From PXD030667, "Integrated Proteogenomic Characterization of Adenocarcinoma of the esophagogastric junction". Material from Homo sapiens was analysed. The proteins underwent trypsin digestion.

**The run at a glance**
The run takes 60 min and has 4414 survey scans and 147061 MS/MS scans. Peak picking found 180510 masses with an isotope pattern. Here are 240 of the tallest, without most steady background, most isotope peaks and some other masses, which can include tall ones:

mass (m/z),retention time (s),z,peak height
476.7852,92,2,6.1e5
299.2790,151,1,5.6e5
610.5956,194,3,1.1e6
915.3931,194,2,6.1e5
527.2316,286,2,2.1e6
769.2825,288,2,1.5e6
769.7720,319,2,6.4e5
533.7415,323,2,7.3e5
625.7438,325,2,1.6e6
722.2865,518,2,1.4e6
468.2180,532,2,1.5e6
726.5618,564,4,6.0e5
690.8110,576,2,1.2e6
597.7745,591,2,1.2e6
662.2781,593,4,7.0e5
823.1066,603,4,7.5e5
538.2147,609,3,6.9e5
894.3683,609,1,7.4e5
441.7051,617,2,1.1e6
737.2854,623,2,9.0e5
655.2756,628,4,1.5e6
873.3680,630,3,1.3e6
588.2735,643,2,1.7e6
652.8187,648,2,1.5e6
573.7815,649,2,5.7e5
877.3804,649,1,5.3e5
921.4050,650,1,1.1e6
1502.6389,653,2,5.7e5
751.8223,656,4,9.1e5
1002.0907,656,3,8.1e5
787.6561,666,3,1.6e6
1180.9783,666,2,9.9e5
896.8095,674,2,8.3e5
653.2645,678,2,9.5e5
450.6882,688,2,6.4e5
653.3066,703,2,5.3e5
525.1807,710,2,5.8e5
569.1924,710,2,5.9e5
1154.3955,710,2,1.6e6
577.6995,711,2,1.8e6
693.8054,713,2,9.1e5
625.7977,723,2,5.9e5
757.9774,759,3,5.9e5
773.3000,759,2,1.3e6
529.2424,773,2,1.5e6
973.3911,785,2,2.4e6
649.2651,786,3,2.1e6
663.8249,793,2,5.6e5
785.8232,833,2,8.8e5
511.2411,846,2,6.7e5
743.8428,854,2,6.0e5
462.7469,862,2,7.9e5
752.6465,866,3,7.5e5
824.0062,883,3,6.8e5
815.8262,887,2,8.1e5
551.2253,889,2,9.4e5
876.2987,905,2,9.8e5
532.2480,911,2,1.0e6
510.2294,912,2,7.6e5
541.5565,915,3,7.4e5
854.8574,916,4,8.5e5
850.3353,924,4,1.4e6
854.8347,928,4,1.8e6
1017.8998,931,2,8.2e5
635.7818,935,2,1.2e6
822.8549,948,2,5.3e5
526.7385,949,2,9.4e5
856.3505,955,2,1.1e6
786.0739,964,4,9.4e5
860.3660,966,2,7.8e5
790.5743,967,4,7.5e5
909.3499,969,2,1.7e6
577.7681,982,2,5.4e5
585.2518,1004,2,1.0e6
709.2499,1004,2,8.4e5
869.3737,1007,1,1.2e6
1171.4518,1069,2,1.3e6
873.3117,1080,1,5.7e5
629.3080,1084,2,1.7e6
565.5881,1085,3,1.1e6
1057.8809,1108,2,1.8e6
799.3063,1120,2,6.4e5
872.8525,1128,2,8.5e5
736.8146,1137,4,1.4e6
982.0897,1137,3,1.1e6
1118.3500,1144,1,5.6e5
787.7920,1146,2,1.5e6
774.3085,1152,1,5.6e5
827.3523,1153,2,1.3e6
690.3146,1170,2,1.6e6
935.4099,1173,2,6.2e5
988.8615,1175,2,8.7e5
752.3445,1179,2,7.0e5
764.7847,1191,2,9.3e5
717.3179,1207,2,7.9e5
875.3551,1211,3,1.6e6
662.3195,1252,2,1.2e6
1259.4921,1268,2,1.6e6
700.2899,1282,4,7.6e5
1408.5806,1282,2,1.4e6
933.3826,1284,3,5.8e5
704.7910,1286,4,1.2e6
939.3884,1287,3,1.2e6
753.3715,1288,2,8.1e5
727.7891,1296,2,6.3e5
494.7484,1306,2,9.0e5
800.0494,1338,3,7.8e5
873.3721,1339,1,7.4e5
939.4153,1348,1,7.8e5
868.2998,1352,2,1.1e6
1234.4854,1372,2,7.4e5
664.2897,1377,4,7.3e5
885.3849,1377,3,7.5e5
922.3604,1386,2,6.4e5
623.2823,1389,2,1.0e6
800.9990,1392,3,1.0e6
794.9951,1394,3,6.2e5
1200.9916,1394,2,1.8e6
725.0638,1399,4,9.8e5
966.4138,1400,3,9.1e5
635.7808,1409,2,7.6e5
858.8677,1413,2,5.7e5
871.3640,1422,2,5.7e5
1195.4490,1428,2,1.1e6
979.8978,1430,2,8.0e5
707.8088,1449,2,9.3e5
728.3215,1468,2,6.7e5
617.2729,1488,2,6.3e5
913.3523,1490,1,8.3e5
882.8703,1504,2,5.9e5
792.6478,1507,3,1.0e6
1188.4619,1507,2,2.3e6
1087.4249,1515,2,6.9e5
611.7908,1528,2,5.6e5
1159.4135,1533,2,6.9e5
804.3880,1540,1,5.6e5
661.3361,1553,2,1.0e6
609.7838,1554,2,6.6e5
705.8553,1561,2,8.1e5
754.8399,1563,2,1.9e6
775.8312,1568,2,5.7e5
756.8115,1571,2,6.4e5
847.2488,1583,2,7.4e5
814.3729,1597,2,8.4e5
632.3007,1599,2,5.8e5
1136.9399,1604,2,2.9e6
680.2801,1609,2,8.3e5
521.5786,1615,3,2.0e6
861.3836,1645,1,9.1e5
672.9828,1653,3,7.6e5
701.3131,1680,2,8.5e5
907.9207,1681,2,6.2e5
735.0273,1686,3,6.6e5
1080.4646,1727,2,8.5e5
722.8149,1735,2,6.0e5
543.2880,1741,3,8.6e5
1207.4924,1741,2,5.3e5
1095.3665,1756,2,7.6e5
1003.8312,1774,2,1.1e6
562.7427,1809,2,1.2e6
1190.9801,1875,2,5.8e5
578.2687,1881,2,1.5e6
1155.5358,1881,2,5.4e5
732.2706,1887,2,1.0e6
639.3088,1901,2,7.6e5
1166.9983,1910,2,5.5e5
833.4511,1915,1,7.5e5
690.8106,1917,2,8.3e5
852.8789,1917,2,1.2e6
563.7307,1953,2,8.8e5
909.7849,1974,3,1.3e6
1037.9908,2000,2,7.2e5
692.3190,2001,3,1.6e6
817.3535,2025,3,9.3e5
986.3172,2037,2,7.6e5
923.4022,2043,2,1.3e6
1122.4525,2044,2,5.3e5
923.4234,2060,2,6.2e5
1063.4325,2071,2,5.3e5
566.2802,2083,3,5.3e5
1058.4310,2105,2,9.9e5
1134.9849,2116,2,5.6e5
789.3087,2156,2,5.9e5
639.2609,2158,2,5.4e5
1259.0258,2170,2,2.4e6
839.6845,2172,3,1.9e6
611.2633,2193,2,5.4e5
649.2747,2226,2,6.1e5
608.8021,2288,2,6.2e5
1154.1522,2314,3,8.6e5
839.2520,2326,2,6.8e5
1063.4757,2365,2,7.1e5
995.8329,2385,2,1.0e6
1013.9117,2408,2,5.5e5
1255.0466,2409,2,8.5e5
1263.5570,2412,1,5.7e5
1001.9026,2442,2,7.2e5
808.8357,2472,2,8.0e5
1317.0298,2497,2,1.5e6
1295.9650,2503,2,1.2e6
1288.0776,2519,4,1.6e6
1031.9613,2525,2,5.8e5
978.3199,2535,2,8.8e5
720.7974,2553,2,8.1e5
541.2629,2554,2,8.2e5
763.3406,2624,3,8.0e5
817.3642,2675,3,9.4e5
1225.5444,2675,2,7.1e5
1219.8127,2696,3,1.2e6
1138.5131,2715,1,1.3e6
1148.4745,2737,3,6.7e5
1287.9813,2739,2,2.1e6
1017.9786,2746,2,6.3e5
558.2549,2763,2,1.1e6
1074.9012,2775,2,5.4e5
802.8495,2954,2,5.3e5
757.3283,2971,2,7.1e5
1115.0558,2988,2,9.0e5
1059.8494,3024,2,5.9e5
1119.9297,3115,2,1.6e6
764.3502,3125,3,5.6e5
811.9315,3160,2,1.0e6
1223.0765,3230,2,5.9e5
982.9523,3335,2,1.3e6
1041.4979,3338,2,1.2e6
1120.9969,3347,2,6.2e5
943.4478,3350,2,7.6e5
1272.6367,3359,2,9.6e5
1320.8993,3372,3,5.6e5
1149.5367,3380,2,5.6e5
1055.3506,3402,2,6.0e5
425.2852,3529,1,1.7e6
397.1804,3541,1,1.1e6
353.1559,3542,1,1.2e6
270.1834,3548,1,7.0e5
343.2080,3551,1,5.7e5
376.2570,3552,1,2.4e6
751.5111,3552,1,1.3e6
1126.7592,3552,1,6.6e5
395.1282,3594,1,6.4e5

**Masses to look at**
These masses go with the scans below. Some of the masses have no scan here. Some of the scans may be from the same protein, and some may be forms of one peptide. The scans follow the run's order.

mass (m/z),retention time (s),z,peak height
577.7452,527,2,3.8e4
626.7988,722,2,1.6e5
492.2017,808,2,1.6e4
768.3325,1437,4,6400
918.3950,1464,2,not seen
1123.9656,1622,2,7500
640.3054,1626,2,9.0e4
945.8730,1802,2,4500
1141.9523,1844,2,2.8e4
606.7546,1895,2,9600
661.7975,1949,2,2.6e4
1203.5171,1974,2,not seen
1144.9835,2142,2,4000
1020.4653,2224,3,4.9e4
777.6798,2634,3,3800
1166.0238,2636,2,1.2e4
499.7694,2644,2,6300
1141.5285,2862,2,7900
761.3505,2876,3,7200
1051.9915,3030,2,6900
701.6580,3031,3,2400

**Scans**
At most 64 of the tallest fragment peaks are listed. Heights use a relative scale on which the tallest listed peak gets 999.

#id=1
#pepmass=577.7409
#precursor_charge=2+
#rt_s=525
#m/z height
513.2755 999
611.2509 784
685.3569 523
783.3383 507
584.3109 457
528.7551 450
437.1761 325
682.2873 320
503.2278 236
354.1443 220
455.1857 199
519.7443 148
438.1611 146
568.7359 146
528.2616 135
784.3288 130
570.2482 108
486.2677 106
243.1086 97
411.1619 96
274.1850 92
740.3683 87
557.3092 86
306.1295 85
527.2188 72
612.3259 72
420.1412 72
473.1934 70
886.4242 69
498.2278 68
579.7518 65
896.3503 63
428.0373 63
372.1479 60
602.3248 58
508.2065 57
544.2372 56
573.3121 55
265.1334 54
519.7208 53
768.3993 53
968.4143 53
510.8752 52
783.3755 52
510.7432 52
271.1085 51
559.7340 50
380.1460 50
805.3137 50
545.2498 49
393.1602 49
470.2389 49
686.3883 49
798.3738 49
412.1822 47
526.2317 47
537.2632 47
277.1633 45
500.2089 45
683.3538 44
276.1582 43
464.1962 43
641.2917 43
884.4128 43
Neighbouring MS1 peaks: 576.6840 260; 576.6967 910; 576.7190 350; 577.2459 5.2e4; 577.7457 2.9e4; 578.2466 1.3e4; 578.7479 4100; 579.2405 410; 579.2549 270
Assignments: 611.25: y5; 306.13: y5++; 682.29: y6 +A; 783.34: y7 +T; 968.41: y9 +GQ; 372.15: b4; 473.19: b5 +T; 544.24: b6 +A; 641.29: b7 +P; 513.28: y5-H3PO4; 584.31: y6-H3PO4; 685.36: y7-H3PO4; 354.14: b4-H2O; 455.19: b5-H2O; 526.23: b6-H2O; 527.22: b6-NH3; 528.76: p-H3PO4++; 568.74: p-H2O++; 243.11: int(GGQ)
Top hit: EGGQTAPAS[Phospho]TR
Probability: 65%
Alternative assignments: EGGQTAPAST[Phospho]R, probability 30%
Localization is not certain.
Source protein: Gelsolin (GSN, P06396)

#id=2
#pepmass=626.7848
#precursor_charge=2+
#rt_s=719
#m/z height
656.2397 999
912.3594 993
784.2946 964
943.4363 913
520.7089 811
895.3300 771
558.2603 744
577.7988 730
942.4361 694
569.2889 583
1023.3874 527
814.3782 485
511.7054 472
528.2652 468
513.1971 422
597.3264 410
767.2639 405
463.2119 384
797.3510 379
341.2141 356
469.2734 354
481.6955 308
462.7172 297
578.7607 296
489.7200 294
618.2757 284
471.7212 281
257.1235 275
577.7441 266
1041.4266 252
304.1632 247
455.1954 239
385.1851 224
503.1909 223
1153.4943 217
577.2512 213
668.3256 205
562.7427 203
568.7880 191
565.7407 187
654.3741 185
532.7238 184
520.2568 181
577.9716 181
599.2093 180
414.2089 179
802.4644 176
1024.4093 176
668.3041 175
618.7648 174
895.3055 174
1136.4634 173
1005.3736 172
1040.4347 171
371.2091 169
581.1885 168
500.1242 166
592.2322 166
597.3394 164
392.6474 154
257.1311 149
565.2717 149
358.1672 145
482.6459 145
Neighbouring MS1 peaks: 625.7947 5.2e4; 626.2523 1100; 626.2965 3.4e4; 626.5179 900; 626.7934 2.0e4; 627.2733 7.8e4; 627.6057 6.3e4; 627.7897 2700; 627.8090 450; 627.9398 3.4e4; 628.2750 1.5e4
Assignments: 304.16: y2 +ER; 599.21: y4 +S[Phospho]Q; 656.24: y5 +G; 784.29: y6 +Q; 392.65: y6++; 912.36: y7 +Q; 1040.43: y8 +Q; 520.71: y8++; 1153.49: y9 +L; 577.25: y9++; 341.21: b3 +VLQ; 469.27: b4 +Q; 597.34: b5 +Q; 414.21: y3-H2O; 558.26: y5-H3PO4; 767.26: y6-NH3; 814.38: y7-H3PO4; 895.33: y7-NH3; 942.44: y8-H3PO4; 1023.39: y8-NH3; 471.72: y8-H3PO4++; 511.71: y8-H2O++; 1136.46: y9-NH3; 528.27: y9-H3PO4++; 577.80: p-H3PO4++; 618.28: p-NH3++; 257.12: int(QQ)
Top hit: VLQQQGS[Phospho]QER
Probability: 99%
Source protein: Uncharacterized protein C11orf52 (C11orf52, Q96A22)

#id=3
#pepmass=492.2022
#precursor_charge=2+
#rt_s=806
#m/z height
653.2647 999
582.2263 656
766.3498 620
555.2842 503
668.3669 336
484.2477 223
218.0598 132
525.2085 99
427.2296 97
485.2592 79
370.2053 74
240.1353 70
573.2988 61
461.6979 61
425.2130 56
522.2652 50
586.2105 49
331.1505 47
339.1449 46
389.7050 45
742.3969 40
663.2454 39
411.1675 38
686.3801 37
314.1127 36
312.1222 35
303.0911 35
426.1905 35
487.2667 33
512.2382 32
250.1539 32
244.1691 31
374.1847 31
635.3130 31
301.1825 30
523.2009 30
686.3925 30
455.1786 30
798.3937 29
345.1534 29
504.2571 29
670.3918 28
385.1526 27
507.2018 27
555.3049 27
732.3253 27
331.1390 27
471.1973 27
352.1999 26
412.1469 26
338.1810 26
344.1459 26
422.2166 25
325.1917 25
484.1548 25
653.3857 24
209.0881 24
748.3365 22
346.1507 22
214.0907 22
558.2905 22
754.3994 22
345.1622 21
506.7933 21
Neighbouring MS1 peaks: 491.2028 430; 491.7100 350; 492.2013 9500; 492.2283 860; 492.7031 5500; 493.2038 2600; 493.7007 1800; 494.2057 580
Assignments: 244.17: y2 +PK; 411.17: y3 +S[Phospho]; 525.21: y5 +GG; 582.23: y6 +G; 653.26: y7 +A; 766.35: y8 +L; 218.06: b2 +GC[Carbamidomethyl]; 331.14: b3 +L; 370.21: y4-H3PO4; 427.23: y5-H3PO4; 507.20: y5-H2O; 484.25: y6-H3PO4; 555.28: y7-H3PO4; 668.37: y8-H3PO4; 748.34: y8-H2O; 455.18: y9-NH3++; 345.16: int(C[Carbamidomethyl]LA)
Top hit: GC[Carbamidomethyl]LAGGGS[Phospho]PK
Probability: 99%
Source protein: Caspase recruitment domain-containing protein 9 (CARD9, Q9H257)

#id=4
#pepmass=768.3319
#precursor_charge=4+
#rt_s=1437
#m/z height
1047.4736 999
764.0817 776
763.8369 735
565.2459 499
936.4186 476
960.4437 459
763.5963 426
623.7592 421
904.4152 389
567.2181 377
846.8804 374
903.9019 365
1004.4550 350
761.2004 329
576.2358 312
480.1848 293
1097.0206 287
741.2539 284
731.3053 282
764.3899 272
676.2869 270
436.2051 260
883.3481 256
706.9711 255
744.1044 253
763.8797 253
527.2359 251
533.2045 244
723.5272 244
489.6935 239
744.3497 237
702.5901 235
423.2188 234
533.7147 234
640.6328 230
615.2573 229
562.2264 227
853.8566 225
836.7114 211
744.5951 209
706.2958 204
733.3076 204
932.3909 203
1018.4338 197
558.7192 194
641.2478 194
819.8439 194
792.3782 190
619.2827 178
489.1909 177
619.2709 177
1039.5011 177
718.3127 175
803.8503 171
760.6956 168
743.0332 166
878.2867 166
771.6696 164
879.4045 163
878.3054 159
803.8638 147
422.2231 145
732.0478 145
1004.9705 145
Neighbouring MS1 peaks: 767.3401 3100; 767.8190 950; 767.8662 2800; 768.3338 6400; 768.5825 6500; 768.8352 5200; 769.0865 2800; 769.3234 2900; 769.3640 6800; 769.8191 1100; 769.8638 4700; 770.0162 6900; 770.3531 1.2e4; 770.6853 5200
Assignments: 436.21: y4; 565.25: y5 +E; 792.38: y7 +NI; 879.40: y8 +S; 936.42: y9 +G; 846.88: y17++; 903.90: y18++ +N; 960.44: y19++ +I; 640.63: y19+++; 1047.47: y21++ +SS; 1097.02: y22++ +V; 760.70: y23+++ +S; 422.22: b3 +RQH; 878.31: b7; 489.19: b8++ +V; 576.24: b10++ +SS; 733.31: b13++ +INS; 1018.43: b19++; 731.31: b21+++ +VG; 480.18: b8-H2O++; 527.24: b10-H3PO4++; 567.22: b10-H2O++; 623.76: b11-H2O++; 853.86: b16-H2O++; 763.84: p-H2O++++; 764.08: p-NH3++++
Top hit: RQHS[Phospho]SDSVSSINSATSHSSVGSNIESDSK
Probability: 45%
Alternative assignments: RQHSS[Phospho]DSVSSINSATSHSSVGSNIESDSK, probability 35%; RQHSSDS[Phospho]VSSINSATSHSSVGSNIESDSK, probability 15%
Localization is not certain.
Source protein: Neuron navigator 2 (NAV2, Q8IVL1)

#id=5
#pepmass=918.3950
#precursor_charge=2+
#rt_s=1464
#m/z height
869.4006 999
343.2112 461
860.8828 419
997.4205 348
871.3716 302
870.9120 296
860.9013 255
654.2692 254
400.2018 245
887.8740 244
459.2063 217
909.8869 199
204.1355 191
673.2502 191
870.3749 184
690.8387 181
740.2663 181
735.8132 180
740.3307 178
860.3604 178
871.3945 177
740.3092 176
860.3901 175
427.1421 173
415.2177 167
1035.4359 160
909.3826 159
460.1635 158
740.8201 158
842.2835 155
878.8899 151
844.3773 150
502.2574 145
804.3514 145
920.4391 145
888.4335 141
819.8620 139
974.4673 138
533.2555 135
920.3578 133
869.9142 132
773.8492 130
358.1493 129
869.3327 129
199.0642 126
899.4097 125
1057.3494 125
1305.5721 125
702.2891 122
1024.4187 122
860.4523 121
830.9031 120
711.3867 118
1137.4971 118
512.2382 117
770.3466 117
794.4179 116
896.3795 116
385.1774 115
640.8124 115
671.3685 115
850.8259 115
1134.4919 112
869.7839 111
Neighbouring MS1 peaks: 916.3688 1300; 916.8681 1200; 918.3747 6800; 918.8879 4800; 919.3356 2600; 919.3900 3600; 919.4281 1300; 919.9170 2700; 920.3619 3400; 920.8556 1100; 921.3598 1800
Assignments: 343.21: y3 +APR; 1134.49: y10; 459.21: b4; 702.29: b7 +AGD; 860.36: b9 +TG; 997.42: b10 +H; 512.24: b5-H2O; 869.40: p-H3PO4++; 909.38: p-H2O++; 909.89: p-NH3++
Top hit: LEDTAGDTGHSS[Phospho]LEAPR
Probability: 50%
Alternative assignments: LEDTAGDTGHS[Phospho]SLEAPR, probability 30%; LEDTAGDT[Phospho]GHSSLEAPR, probability 5%
Localization is not certain.
Source protein: CBP80/20-dependent translation initiation factor (CTIF, O43310)

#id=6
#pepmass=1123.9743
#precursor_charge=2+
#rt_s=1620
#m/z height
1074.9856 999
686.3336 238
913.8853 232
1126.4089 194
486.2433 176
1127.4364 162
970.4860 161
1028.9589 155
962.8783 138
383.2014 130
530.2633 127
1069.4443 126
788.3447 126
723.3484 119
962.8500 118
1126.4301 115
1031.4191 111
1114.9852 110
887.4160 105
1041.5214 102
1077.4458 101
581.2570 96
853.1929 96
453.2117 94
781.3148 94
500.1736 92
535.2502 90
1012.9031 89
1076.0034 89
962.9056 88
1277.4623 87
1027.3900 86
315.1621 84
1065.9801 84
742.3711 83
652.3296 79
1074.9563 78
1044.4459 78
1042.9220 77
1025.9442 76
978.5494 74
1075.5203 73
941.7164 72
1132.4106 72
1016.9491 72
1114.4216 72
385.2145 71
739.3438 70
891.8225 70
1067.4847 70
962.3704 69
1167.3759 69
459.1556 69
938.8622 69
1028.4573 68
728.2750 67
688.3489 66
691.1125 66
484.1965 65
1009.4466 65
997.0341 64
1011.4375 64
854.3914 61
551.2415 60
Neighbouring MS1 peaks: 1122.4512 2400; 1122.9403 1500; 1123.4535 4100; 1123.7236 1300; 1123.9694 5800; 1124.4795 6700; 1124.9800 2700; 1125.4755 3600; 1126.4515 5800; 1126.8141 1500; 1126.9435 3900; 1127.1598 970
Assignments: 453.21: y3 +YDR; 581.26: y4 +Q; 723.35: y6 +AA; 1277.46: y10; 781.31: y14++; 686.33: b6; 970.49: b10; 1074.99: p-H3PO4++; 1114.99: p-H2O++
Top hit: VEKEEAGGGIS[Phospho]EEEAAQYDR
Probability: 90%
Source protein: SUMO-activating enzyme subunit 1 (SAE1, Q9UBE0)

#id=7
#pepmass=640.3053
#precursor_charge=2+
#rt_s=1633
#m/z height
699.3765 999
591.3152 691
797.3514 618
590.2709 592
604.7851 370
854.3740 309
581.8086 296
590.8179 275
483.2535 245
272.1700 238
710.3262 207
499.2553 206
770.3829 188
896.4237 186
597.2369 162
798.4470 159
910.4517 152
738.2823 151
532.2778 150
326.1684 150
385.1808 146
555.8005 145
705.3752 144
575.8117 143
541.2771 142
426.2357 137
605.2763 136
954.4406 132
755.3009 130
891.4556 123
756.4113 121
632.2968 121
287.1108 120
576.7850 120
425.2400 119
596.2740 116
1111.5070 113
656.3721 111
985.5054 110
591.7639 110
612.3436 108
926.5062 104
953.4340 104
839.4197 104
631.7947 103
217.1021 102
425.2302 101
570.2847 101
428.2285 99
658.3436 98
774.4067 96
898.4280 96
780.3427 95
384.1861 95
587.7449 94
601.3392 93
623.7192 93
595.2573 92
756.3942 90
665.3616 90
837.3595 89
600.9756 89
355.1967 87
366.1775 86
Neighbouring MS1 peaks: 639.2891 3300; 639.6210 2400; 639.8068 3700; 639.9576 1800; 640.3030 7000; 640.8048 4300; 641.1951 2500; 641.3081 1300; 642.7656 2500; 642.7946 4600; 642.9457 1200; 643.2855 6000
Assignments: 272.17: y2 +PR; 597.24: y5 +SAS[Phospho]; 710.33: y6 +I; 797.35: y7 +S; 896.42: y8 +V; 1111.51: y10 +SQ; 604.79: y11++ +P; 384.19: b4; 483.25: b5 +V; 570.28: b6 +S; 499.26: y5-H3PO4; 612.34: y6-H3PO4; 699.38: y7-H3PO4; 798.45: y8-H3PO4; 926.51: y9-H3PO4; 555.80: y11-H3PO4++; 596.27: y11-NH3++; 366.18: b4-H2O; 665.36: b7-H2O; 910.45: b10-H3PO4; 591.32: p-H3PO4++; 631.79: p-NH3++; 632.30: p-NH3++ iso1
Top hit: APSQVSISAS[Phospho]PR
Probability: 95%
Alternative assignments: APSQVSIS[Phospho]ASPR, probability 5%
Localization is not certain.
Source protein: Neuron navigator 2 (NAV2, Q8IVL1)

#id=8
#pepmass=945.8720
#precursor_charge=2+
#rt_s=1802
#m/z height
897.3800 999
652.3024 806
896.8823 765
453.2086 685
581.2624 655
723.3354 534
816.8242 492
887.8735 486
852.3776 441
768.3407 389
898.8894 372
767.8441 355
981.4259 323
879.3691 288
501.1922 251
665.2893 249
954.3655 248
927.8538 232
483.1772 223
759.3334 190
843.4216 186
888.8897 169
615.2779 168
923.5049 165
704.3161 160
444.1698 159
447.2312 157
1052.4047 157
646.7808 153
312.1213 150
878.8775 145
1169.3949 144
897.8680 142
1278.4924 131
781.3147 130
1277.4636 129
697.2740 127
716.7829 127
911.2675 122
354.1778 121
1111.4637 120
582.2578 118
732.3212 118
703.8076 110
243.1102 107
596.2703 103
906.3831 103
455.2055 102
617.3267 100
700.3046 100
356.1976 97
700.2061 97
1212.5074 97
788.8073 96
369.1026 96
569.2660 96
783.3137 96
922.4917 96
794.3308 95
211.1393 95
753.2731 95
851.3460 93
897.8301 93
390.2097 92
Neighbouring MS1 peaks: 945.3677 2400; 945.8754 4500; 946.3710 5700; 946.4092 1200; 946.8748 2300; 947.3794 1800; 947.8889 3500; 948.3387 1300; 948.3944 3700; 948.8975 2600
Against scan 6, the neutral mass is about 356.20 Da lighter. The peaks in common include scan 6's y3, y4, y6, y10 and y14++.
Assignments: 453.21: y3 +YDR; 581.26: y4 +Q; 652.30: y5 +A; 723.34: y6 +A; 852.38: y7 +E; 981.43: y8 +E; 1277.46: y10 +S[Phospho]E; 781.31: y14++; 816.82: y15++ +A; 444.17: b5; 501.19: b6 +G; 646.78: y11-H3PO4++; 703.81: y13-H3PO4++; 732.32: y14-H3PO4++; 767.84: y15-H3PO4++; 312.12: b3-H2O; 483.18: b6-H2O; 596.27: b7-H2O; 1212.51: b13-H3PO4; 896.88: p-H3PO4++; 243.11: int(AGGG); 768.34: y15-H3PO4++ iso1; 897.38: p-H3PO4++ iso1
Top hit: EEAGGGIS[Phospho]EEEAAQYDR
Probability: 99%
Source protein: SUMO-activating enzyme subunit 1 (SAE1, Q9UBE0)

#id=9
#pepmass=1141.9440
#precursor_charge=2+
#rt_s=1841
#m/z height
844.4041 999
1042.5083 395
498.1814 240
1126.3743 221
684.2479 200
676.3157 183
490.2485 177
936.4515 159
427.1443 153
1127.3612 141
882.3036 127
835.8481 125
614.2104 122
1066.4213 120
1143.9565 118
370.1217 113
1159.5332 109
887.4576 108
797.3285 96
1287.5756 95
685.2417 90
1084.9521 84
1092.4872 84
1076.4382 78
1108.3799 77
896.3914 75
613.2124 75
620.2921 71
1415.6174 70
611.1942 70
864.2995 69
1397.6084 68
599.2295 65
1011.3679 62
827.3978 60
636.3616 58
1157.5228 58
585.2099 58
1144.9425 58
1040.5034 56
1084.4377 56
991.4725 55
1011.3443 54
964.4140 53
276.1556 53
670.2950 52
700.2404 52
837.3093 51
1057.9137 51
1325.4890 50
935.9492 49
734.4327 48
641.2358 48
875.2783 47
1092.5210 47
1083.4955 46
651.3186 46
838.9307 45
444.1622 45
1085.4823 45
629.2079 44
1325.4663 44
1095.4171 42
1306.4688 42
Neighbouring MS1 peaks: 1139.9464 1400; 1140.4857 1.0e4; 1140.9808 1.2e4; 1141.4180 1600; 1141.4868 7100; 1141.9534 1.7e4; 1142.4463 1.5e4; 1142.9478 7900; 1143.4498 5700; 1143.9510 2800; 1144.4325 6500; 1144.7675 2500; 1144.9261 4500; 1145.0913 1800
Assignments: 490.25: y4; 676.32: y6 +GE; 844.40: y8 +PA; 1042.51: y10 +PT; 1157.52: y11 +D; 1415.62: y13 +EE; 1126.37: b10; 1397.61: y13-H2O; 835.85: y16-H3PO4++; 964.41: y19-H3PO4++; 370.12: b3-NH3; 427.14: b4-NH3; 498.18: b5-NH3; 613.21: b6-NH3; 684.25: b7-NH3; 599.23: int(PAGEED)
Top hit: QEEGADAS[Phospho]EEDPTPAGEEDVK
Probability: 90%
Source protein: Glutamate-rich protein 1 (ERICH1, Q86X53)

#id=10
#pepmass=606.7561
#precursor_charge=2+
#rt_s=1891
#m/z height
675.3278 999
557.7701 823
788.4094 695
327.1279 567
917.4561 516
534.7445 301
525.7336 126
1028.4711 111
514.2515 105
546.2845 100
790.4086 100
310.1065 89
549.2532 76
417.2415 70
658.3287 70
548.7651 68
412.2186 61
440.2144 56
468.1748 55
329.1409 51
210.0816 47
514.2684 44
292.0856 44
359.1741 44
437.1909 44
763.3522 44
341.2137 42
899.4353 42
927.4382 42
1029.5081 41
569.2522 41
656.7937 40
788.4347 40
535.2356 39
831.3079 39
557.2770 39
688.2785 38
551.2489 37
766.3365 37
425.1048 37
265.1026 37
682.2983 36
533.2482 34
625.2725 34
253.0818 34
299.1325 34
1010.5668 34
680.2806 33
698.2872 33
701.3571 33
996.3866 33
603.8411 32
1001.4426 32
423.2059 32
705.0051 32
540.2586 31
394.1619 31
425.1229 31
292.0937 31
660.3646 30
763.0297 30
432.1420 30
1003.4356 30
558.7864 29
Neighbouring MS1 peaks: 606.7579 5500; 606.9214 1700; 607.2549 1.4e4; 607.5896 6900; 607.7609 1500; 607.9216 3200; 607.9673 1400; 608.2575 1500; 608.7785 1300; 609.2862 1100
Assignments: 417.24: y3 +LER; 546.28: y4 +E; 675.33: y5 +E; 788.41: y6 +I; 917.46: y7 +E; 425.10: b3 +S[Phospho]QE; 899.44: y7-H2O; 514.25: y8-H2O++; 327.13: b3-H3PO4; 440.21: b4-H3PO4; 569.25: b5-H3PO4; 557.77: p-H3PO4++
Top hit: S[Phospho]QEIEELER
Probability: 99%
Source protein: CBP80/20-dependent translation initiation factor (CTIF, O43310)

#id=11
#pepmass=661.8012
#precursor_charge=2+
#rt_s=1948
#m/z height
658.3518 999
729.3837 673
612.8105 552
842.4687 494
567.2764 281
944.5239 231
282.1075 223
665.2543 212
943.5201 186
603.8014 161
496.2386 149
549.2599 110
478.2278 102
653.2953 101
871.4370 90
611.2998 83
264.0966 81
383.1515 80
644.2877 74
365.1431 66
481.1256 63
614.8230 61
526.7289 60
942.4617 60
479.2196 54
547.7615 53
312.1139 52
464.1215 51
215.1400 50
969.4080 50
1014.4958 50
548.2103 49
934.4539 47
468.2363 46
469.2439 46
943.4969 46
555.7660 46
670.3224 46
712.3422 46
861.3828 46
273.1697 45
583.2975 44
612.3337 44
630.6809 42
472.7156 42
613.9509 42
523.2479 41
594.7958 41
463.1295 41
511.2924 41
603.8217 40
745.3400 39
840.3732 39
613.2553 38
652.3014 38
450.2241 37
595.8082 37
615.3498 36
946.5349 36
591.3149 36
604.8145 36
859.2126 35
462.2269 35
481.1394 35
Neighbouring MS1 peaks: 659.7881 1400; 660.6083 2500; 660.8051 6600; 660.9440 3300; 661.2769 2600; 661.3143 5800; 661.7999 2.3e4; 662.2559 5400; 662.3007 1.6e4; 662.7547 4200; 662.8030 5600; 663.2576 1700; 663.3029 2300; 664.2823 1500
Assignments: 462.23: y4; 658.35: y6 +PV; 729.38: y7 +A; 842.47: y8 +L; 943.52: y9 +T; 481.14: b4; 665.25: b6 +LA; 861.38: b8 +PV; 282.11: b3-H3PO4; 383.15: b4-H3PO4; 463.13: b4-H2O; 496.24: b5-H3PO4; 567.28: b6-H3PO4; 612.81: p-H3PO4++; 653.30: p-NH3++; 215.14: int(TL)
Top hit: S[Phospho]PDTLAPVASER
Probability: 90%
Source protein: CBP80/20-dependent translation initiation factor (CTIF, O43310)

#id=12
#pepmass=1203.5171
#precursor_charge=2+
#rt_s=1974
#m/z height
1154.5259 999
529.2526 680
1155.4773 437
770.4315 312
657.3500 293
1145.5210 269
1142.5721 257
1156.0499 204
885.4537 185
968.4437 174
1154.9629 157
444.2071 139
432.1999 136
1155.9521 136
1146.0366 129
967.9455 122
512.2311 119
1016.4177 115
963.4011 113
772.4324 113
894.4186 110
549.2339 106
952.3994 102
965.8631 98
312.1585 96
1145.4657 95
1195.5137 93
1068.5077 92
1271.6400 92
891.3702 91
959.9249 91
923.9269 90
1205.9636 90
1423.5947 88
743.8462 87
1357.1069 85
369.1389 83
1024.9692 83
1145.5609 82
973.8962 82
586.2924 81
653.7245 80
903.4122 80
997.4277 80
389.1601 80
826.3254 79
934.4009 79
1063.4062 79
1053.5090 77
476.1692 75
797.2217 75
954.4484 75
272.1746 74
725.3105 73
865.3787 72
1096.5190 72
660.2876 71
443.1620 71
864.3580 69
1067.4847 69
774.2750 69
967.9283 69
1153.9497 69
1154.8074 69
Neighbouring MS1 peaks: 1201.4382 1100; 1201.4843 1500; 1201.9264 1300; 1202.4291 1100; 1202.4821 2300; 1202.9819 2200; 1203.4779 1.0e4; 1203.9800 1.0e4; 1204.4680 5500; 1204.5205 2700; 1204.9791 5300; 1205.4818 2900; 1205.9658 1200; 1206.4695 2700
Assignments: 272.17: y2 +PR; 432.20: y3 +C[Carbamidomethyl]; 529.25: y4 +P; 657.35: y5 +K; 770.43: y6 +I; 885.45: y7 +D; 1142.57: y10 +AAD; 743.85: y14++; 891.37: y16++ +S[Phospho]Q; 1016.42: y18++ +SY; 512.23: y4-NH3; 1053.51: y9-H2O; 923.93: y17-H3PO4++; 444.21: b5-H2O; 774.28: b7-H2O; 1423.59: b15-H3PO4; 1067.48: b21-H3PO4++; 1154.53: p-H3PO4++
Top hit: SSSISYS[Phospho]QESGAAADDIKPC[Carbamidomethyl]PR
Probability: 55%
Alternative assignments: SSSISYSQES[Phospho]GAAADDIKPC[Carbamidomethyl]PR, probability 20%; SSSIS[Phospho]YSQESGAAADDIKPC[Carbamidomethyl]PR, probability 15%
Localization is not certain.
Source protein: E3 ubiquitin-protein ligase RNF19A (RNF19A, Q9NV58)

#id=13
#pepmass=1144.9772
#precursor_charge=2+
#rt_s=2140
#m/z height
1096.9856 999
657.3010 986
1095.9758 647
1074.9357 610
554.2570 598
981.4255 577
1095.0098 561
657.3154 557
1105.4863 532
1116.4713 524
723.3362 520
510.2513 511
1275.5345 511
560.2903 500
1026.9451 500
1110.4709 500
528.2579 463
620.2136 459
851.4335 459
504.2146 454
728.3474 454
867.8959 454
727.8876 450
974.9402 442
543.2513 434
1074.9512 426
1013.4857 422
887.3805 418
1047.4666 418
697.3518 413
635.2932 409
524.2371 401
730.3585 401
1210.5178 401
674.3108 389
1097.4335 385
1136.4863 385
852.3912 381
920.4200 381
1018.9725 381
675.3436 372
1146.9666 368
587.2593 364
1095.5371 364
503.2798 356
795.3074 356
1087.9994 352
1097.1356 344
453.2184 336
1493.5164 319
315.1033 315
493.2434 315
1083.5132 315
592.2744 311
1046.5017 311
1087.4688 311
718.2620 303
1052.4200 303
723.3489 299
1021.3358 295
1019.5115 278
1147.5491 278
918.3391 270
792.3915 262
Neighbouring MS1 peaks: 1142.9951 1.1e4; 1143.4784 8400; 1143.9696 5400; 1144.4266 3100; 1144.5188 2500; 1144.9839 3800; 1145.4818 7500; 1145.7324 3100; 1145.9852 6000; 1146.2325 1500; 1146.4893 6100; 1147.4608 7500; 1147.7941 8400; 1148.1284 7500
Relative to scan 8, the neutral mass is about 398.21 Da heavier. Shared peaks include that scan's y6, y7 and y8.
Assignments: 723.34: y6; 852.39: y7 +E; 981.43: y8 +E; 1110.47: y9 +E; 528.26: b4; 657.32: b5 +E; 728.35: b6 +A; 510.25: b4-H2O; 1095.98: p-H3PO4++; 1136.49: p-NH3++
Top hit: [Acetyl]-VEKEEAGGGIS[Phospho]EEEAAQYDR
Probability: 90%
Source protein: SUMO-activating enzyme subunit 1 (SAE1, Q9UBE0)

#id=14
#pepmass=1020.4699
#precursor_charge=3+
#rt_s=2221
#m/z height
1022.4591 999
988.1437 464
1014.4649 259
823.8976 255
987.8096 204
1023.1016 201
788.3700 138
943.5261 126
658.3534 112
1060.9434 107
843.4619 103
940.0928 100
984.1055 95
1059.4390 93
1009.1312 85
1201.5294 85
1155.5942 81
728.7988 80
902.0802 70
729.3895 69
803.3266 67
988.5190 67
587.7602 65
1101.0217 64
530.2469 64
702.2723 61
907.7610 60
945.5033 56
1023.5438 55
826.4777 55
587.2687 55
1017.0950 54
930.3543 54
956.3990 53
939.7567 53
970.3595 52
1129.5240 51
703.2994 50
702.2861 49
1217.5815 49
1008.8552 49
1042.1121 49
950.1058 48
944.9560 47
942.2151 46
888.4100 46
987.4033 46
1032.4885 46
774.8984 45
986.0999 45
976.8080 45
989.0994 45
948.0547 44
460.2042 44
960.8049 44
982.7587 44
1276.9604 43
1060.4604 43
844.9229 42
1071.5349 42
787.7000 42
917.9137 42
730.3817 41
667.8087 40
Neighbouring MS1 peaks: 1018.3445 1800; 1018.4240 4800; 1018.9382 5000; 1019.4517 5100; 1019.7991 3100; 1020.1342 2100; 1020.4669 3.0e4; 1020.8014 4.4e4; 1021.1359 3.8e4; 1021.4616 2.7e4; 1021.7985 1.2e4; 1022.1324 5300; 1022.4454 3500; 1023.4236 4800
Against scan 11, this peptide measures about 1736.80 Da heavier. Shared peaks include that scan's y6, y7 and y9.
Assignments: 658.35: y6; 729.39: y7 +A; 943.53: y9 +TL; 1155.59: y11 +PD; 788.37: y14++ +PRS[Phospho]; 823.90: y15++ +A; 888.41: y16++ +E; 944.96: y17++ +L; 939.76: y27+++; 530.25: b5; 587.27: b6 +G; 702.29: b7 +D; 803.33: b8 +T; 1201.53: b23++; 774.90: y15-H3PO4++; 1060.46: b21-H3PO4++; 987.81: p-H3PO4+++; 1014.46: p-H2O+++; 940.09: y27+++ iso1; 988.14: p-H3PO4+++ iso1
Top hit: LEDTAGDTGHSSLEAPRS[Phospho]PDTLAPVASER
Probability: 90%
Source protein: CBP80/20-dependent translation initiation factor (CTIF, O43310)

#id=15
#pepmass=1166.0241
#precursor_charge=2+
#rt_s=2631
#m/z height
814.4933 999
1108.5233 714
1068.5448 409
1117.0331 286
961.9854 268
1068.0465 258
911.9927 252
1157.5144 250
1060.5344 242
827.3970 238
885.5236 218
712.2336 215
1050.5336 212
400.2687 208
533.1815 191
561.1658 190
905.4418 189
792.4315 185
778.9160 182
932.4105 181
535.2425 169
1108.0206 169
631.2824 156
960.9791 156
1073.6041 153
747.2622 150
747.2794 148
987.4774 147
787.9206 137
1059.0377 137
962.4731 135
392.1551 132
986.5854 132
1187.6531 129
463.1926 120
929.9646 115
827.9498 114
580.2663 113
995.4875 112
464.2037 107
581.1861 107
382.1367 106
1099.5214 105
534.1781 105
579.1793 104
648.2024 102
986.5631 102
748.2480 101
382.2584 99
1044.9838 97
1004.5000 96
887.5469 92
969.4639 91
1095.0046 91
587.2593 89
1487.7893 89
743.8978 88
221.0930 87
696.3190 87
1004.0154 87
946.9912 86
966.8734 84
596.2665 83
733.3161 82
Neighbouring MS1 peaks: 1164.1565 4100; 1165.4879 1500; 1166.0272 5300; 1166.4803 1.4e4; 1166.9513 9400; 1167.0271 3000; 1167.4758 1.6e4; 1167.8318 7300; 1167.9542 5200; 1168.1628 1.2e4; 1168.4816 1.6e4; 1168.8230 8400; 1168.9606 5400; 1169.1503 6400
Assignments: 400.27: y3 +KPR; 814.49: y7; 885.52: y8 +A; 986.59: y9 +T; 1073.60: y10 +S; 1187.65: y11 +N; 743.90: y14++ +PTT; 827.40: y15++ +S[Phospho]; 960.98: y18++ +PAV; 579.18: b5; 827.95: y16-H3PO4++; 911.99: y18-H3PO4++; 995.49: y19-H3PO4++; 561.17: b5-H2O; 580.27: b6-H3PO4; 747.28: b7-H3PO4; 1117.03: p-H3PO4++; 1157.51: p-NH3++
Top hit: ENS[Phospho]PAVS[Phospho]PTTNSTAPFGLKPR
Probability: 98%
Source protein: Leucine-rich repeat and calponin homology domain-containing protein 1 (LRCH1, Q9Y2L9)

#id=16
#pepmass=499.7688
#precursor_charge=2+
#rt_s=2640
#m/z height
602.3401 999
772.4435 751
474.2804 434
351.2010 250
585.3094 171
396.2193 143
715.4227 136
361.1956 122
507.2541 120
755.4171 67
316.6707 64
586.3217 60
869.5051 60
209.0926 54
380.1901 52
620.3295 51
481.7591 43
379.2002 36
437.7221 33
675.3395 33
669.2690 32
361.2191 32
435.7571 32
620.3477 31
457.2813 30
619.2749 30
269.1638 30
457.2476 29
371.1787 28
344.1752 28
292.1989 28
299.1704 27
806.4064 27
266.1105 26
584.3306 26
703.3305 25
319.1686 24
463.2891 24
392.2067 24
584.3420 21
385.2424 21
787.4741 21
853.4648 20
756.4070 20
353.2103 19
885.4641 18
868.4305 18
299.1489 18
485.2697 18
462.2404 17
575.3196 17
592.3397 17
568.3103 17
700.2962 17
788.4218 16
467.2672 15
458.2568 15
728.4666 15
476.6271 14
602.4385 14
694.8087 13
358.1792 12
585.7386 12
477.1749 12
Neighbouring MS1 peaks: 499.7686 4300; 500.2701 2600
Assignments: 361.20: y2 +WR; 474.28: y3 +I; 602.34: y4 +Q; 715.42: y5 +L; 772.44: y6 +G; 584.33: y4-H2O; 585.31: y4-NH3; 755.42: y6-NH3; 209.09: b2-H2O; 266.11: b3-H2O; 379.20: b4-H2O; 507.25: b5-H2O; 299.17: int(GLQ)
Top hit: EPGLQIWR
Probability: 99%
Source protein: Gelsolin (GSN, P06396)

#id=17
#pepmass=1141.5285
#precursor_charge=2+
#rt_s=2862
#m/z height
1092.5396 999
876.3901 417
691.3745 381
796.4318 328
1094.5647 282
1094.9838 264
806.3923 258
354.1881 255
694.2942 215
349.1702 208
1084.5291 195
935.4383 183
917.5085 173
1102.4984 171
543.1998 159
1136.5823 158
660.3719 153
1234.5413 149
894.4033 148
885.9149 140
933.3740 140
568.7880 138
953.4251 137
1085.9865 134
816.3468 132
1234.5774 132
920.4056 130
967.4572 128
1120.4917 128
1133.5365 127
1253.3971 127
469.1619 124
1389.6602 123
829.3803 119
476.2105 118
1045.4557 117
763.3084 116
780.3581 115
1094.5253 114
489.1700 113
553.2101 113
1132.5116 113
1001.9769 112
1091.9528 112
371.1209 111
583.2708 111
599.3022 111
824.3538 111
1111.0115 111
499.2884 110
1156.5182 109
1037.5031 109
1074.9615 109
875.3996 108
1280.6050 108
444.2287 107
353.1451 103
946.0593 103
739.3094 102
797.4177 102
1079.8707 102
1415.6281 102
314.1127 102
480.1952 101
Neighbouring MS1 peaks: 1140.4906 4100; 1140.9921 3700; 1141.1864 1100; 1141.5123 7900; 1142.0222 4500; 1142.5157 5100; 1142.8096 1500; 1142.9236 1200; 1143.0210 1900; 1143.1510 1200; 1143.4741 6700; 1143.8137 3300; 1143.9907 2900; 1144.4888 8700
Assignments: 349.17: y3 +SDK; 691.37: y6 +TQL; 806.39: y7 +D; 935.44: y8 +E; 694.29: b5; 894.40: b7 +SL; 1234.54: b10 +PQD; 967.46: b16++; 354.19: b3-H3PO4; 763.31: b6-H2O; 796.43: b7-H3PO4; 876.39: b7-H2O; 1102.50: b9-NH3; 1136.58: b10-H3PO4; 568.79: b10-H3PO4++; 1001.98: b17-H2O++; 1092.54: p-H3PO4++; 1132.51: p-H2O++; 583.27: int(PQDLE)
Top hit: RS[Phospho]QELSLPQDLEDTQLSDK
Probability: 90%
Source protein: Caspase recruitment domain-containing protein 9 (CARD9, Q9H257)

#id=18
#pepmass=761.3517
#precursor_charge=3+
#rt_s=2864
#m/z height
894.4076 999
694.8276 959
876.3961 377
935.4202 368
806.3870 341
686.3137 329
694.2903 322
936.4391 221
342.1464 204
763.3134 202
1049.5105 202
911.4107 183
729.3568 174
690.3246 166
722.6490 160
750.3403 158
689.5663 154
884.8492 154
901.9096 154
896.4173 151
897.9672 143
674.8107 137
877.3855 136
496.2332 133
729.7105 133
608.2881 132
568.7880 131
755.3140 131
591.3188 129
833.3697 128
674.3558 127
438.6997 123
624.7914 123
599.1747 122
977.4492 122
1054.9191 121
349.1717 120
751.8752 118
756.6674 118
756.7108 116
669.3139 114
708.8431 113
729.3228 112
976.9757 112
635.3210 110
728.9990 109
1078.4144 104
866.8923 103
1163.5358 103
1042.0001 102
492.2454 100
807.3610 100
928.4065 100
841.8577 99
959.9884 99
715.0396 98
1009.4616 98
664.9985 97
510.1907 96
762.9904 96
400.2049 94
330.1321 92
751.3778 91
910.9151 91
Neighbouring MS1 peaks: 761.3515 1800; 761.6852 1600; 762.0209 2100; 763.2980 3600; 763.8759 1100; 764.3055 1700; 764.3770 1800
Same neutral mass as scan 17, at another charge and at about the same time. Recurring here: scan 17's b5, b7, y3, y7 and y8.
Assignments: 349.17: y3 +SDK; 806.39: y7; 935.42: y8 +E; 1163.54: y10 +DL; 694.83: y12++ +PQ; 751.38: y13++ +L; 694.29: b5; 894.41: b7 +SL; 496.23: b8++ +P; 910.92: b15++; 686.31: y12-NH3++; 763.31: b6-H2O; 876.40: b7-H2O; 877.39: b7-NH3; 438.70: b7-H2O++; 568.79: b10-H3PO4++; 901.91: b15-H2O++; 751.88: y13++ iso1; 911.41: b15++ iso1
Top hit: RS[Phospho]QELSLPQDLEDTQLSDK
Probability: 98%
Source protein: Caspase recruitment domain-containing protein 9 (CARD9, Q9H257)

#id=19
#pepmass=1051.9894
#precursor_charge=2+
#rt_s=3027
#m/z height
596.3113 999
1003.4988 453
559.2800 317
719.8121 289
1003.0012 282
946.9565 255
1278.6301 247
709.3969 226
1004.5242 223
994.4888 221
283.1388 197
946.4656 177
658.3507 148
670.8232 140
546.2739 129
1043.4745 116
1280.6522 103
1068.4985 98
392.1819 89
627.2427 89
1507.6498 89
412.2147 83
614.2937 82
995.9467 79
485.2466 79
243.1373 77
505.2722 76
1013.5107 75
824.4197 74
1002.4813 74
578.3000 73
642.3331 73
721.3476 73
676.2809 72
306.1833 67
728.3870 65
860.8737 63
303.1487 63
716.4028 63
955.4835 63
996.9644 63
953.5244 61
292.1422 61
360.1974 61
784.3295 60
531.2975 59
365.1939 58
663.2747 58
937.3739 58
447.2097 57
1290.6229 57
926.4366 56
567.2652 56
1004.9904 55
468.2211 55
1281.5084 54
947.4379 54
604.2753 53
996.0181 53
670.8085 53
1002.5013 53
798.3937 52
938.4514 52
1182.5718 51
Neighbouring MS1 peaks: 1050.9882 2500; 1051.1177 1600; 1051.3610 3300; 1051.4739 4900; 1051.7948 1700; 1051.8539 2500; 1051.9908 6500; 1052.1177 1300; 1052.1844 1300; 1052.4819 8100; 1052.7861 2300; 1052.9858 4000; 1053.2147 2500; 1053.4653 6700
Assignments: 596.31: y6; 709.40: y7 +I; 824.42: y8 +D; 1278.63: y12; 412.21: b4; 559.28: b5 +F; 658.35: b6 +V; 1507.65: b13; 578.30: y6-H2O; 946.47: y18-H3PO4++; 1068.50: b10-H3PO4; 1003.00: p-H3PO4++; 1043.47: p-NH3++; 1003.50: p-H3PO4++ iso1
Top hit: IPSNFVS[Phospho]PEDLDIPGHASK
Probability: 99%
Source protein: Tyrosine-protein phosphatase non-receptor type 7 (PTPN7, P35236)

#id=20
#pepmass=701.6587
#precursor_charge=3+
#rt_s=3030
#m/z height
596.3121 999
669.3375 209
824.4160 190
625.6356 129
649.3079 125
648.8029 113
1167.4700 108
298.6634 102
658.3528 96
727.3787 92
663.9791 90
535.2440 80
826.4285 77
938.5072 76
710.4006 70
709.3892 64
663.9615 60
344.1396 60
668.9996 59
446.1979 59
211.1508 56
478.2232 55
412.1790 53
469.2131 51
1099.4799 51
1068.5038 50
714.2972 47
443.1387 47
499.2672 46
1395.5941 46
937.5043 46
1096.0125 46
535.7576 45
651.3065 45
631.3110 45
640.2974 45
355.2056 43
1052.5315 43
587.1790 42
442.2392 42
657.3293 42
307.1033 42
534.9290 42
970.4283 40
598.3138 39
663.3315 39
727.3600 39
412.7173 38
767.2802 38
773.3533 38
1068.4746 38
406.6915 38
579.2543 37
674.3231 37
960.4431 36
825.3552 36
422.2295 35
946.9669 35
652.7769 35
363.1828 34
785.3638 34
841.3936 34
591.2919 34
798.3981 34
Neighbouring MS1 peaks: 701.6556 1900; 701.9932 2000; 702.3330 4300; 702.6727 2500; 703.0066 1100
The same neutral mass as scan 19, in a different charge state and at about the same time. Shared peaks include that scan's b6, y6, y7 and y8.
Assignments: 442.24: y4; 499.27: y5 +G; 596.31: y6 +P; 298.66: y6++; 709.39: y7 +I; 355.21: y7++; 824.42: y8 +D; 412.72: y8++; 937.50: y9 +L; 1052.53: y10 +D; 591.29: y11++ +E; 658.35: b6; 825.36: b7 +S[Phospho]; 631.31: y12-NH3++; 674.32: y13-H3PO4++; 727.38: b7-H3PO4; 1068.50: b10-H3PO4; 970.43: b18-NH3++; 669.00: p-H3PO4+++
Top hit: IPSNFVS[Phospho]PEDLDIPGHASK
Probability: 99%
Source protein: Tyrosine-protein phosphatase non-receptor type 7 (PTPN7, P35236)

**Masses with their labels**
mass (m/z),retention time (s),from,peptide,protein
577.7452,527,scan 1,EGGQTAPAS[Phospho]TR (site uncertain),GSN
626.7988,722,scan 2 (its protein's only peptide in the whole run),VLQQQGS[Phospho]QER,C11orf52 (rests on one peptide)
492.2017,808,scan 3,GC[Carbamidomethyl]LAGGGS[Phospho]PK,CARD9
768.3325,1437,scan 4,RQHS[Phospho]SDSVSSINSATSHSSVGSNIESDSK (site uncertain),NAV2
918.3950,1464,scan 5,LEDTAGDTGHSS[Phospho]LEAPR (site uncertain),CTIF
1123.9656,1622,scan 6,VEKEEAGGGIS[Phospho]EEEAAQYDR,SAE1
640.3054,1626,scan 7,APSQVSISAS[Phospho]PR (site uncertain),NAV2
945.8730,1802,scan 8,EEAGGGIS[Phospho]EEEAAQYDR,SAE1
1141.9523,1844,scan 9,QEEGADAS[Phospho]EEDPTPAGEEDVK,ERICH1
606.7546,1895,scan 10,S[Phospho]QEIEELER,CTIF
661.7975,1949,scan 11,S[Phospho]PDTLAPVASER,CTIF
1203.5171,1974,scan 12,SSSISYS[Phospho]QESGAAADDIKPC[Carbamidomethyl]PR (site uncertain),RNF19A
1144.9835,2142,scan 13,[Acetyl]-VEKEEAGGGIS[Phospho]EEEAAQYDR,SAE1
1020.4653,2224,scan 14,LEDTAGDTGHSSLEAPRS[Phospho]PDTLAPVASER,CTIF
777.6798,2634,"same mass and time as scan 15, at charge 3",ENS[Phospho]PAVS[Phospho]PTTNSTAPFGLKPR,LRCH1
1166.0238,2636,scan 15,ENS[Phospho]PAVS[Phospho]PTTNSTAPFGLKPR,LRCH1
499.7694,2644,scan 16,EPGLQIWR,GSN
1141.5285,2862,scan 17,RS[Phospho]QELSLPQDLEDTQLSDK,CARD9
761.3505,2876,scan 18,RS[Phospho]QELSLPQDLEDTQLSDK,CARD9
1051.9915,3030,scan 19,IPSNFVS[Phospho]PEDLDIPGHASK,PTPN7
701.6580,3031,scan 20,IPSNFVS[Phospho]PEDLDIPGHASK,PTPN7

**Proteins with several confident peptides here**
- Scans 1 and 16: 2 peptides of Gelsolin (GSN, P06396). These scans cover residues 65-72 and 554-564 of its 782 residues.
- Scans 3, 17 and 18: 2 peptides of Caspase recruitment domain-containing protein 9 (CARD9, Q9H257). These scans cover residues 434-462 of its 536 residues.
- Scans 4 and 7: 2 peptides of Neuron navigator 2 (NAV2, Q8IVL1). These scans cover residues 1796-1824 and 1968-1979 of its 2488 residues.
- Scans 5, 10, 11 and 14: 4 peptides of CBP80/20-dependent translation initiation factor (CTIF, O43310). These scans cover residues 18-26 and 282-310 of its 598 residues.
- Scans 6, 8 and 13: 2 peptides of SUMO-activating enzyme subunit 1 (SAE1, Q9UBE0). These scans cover residues 2-21 of its 346 residues.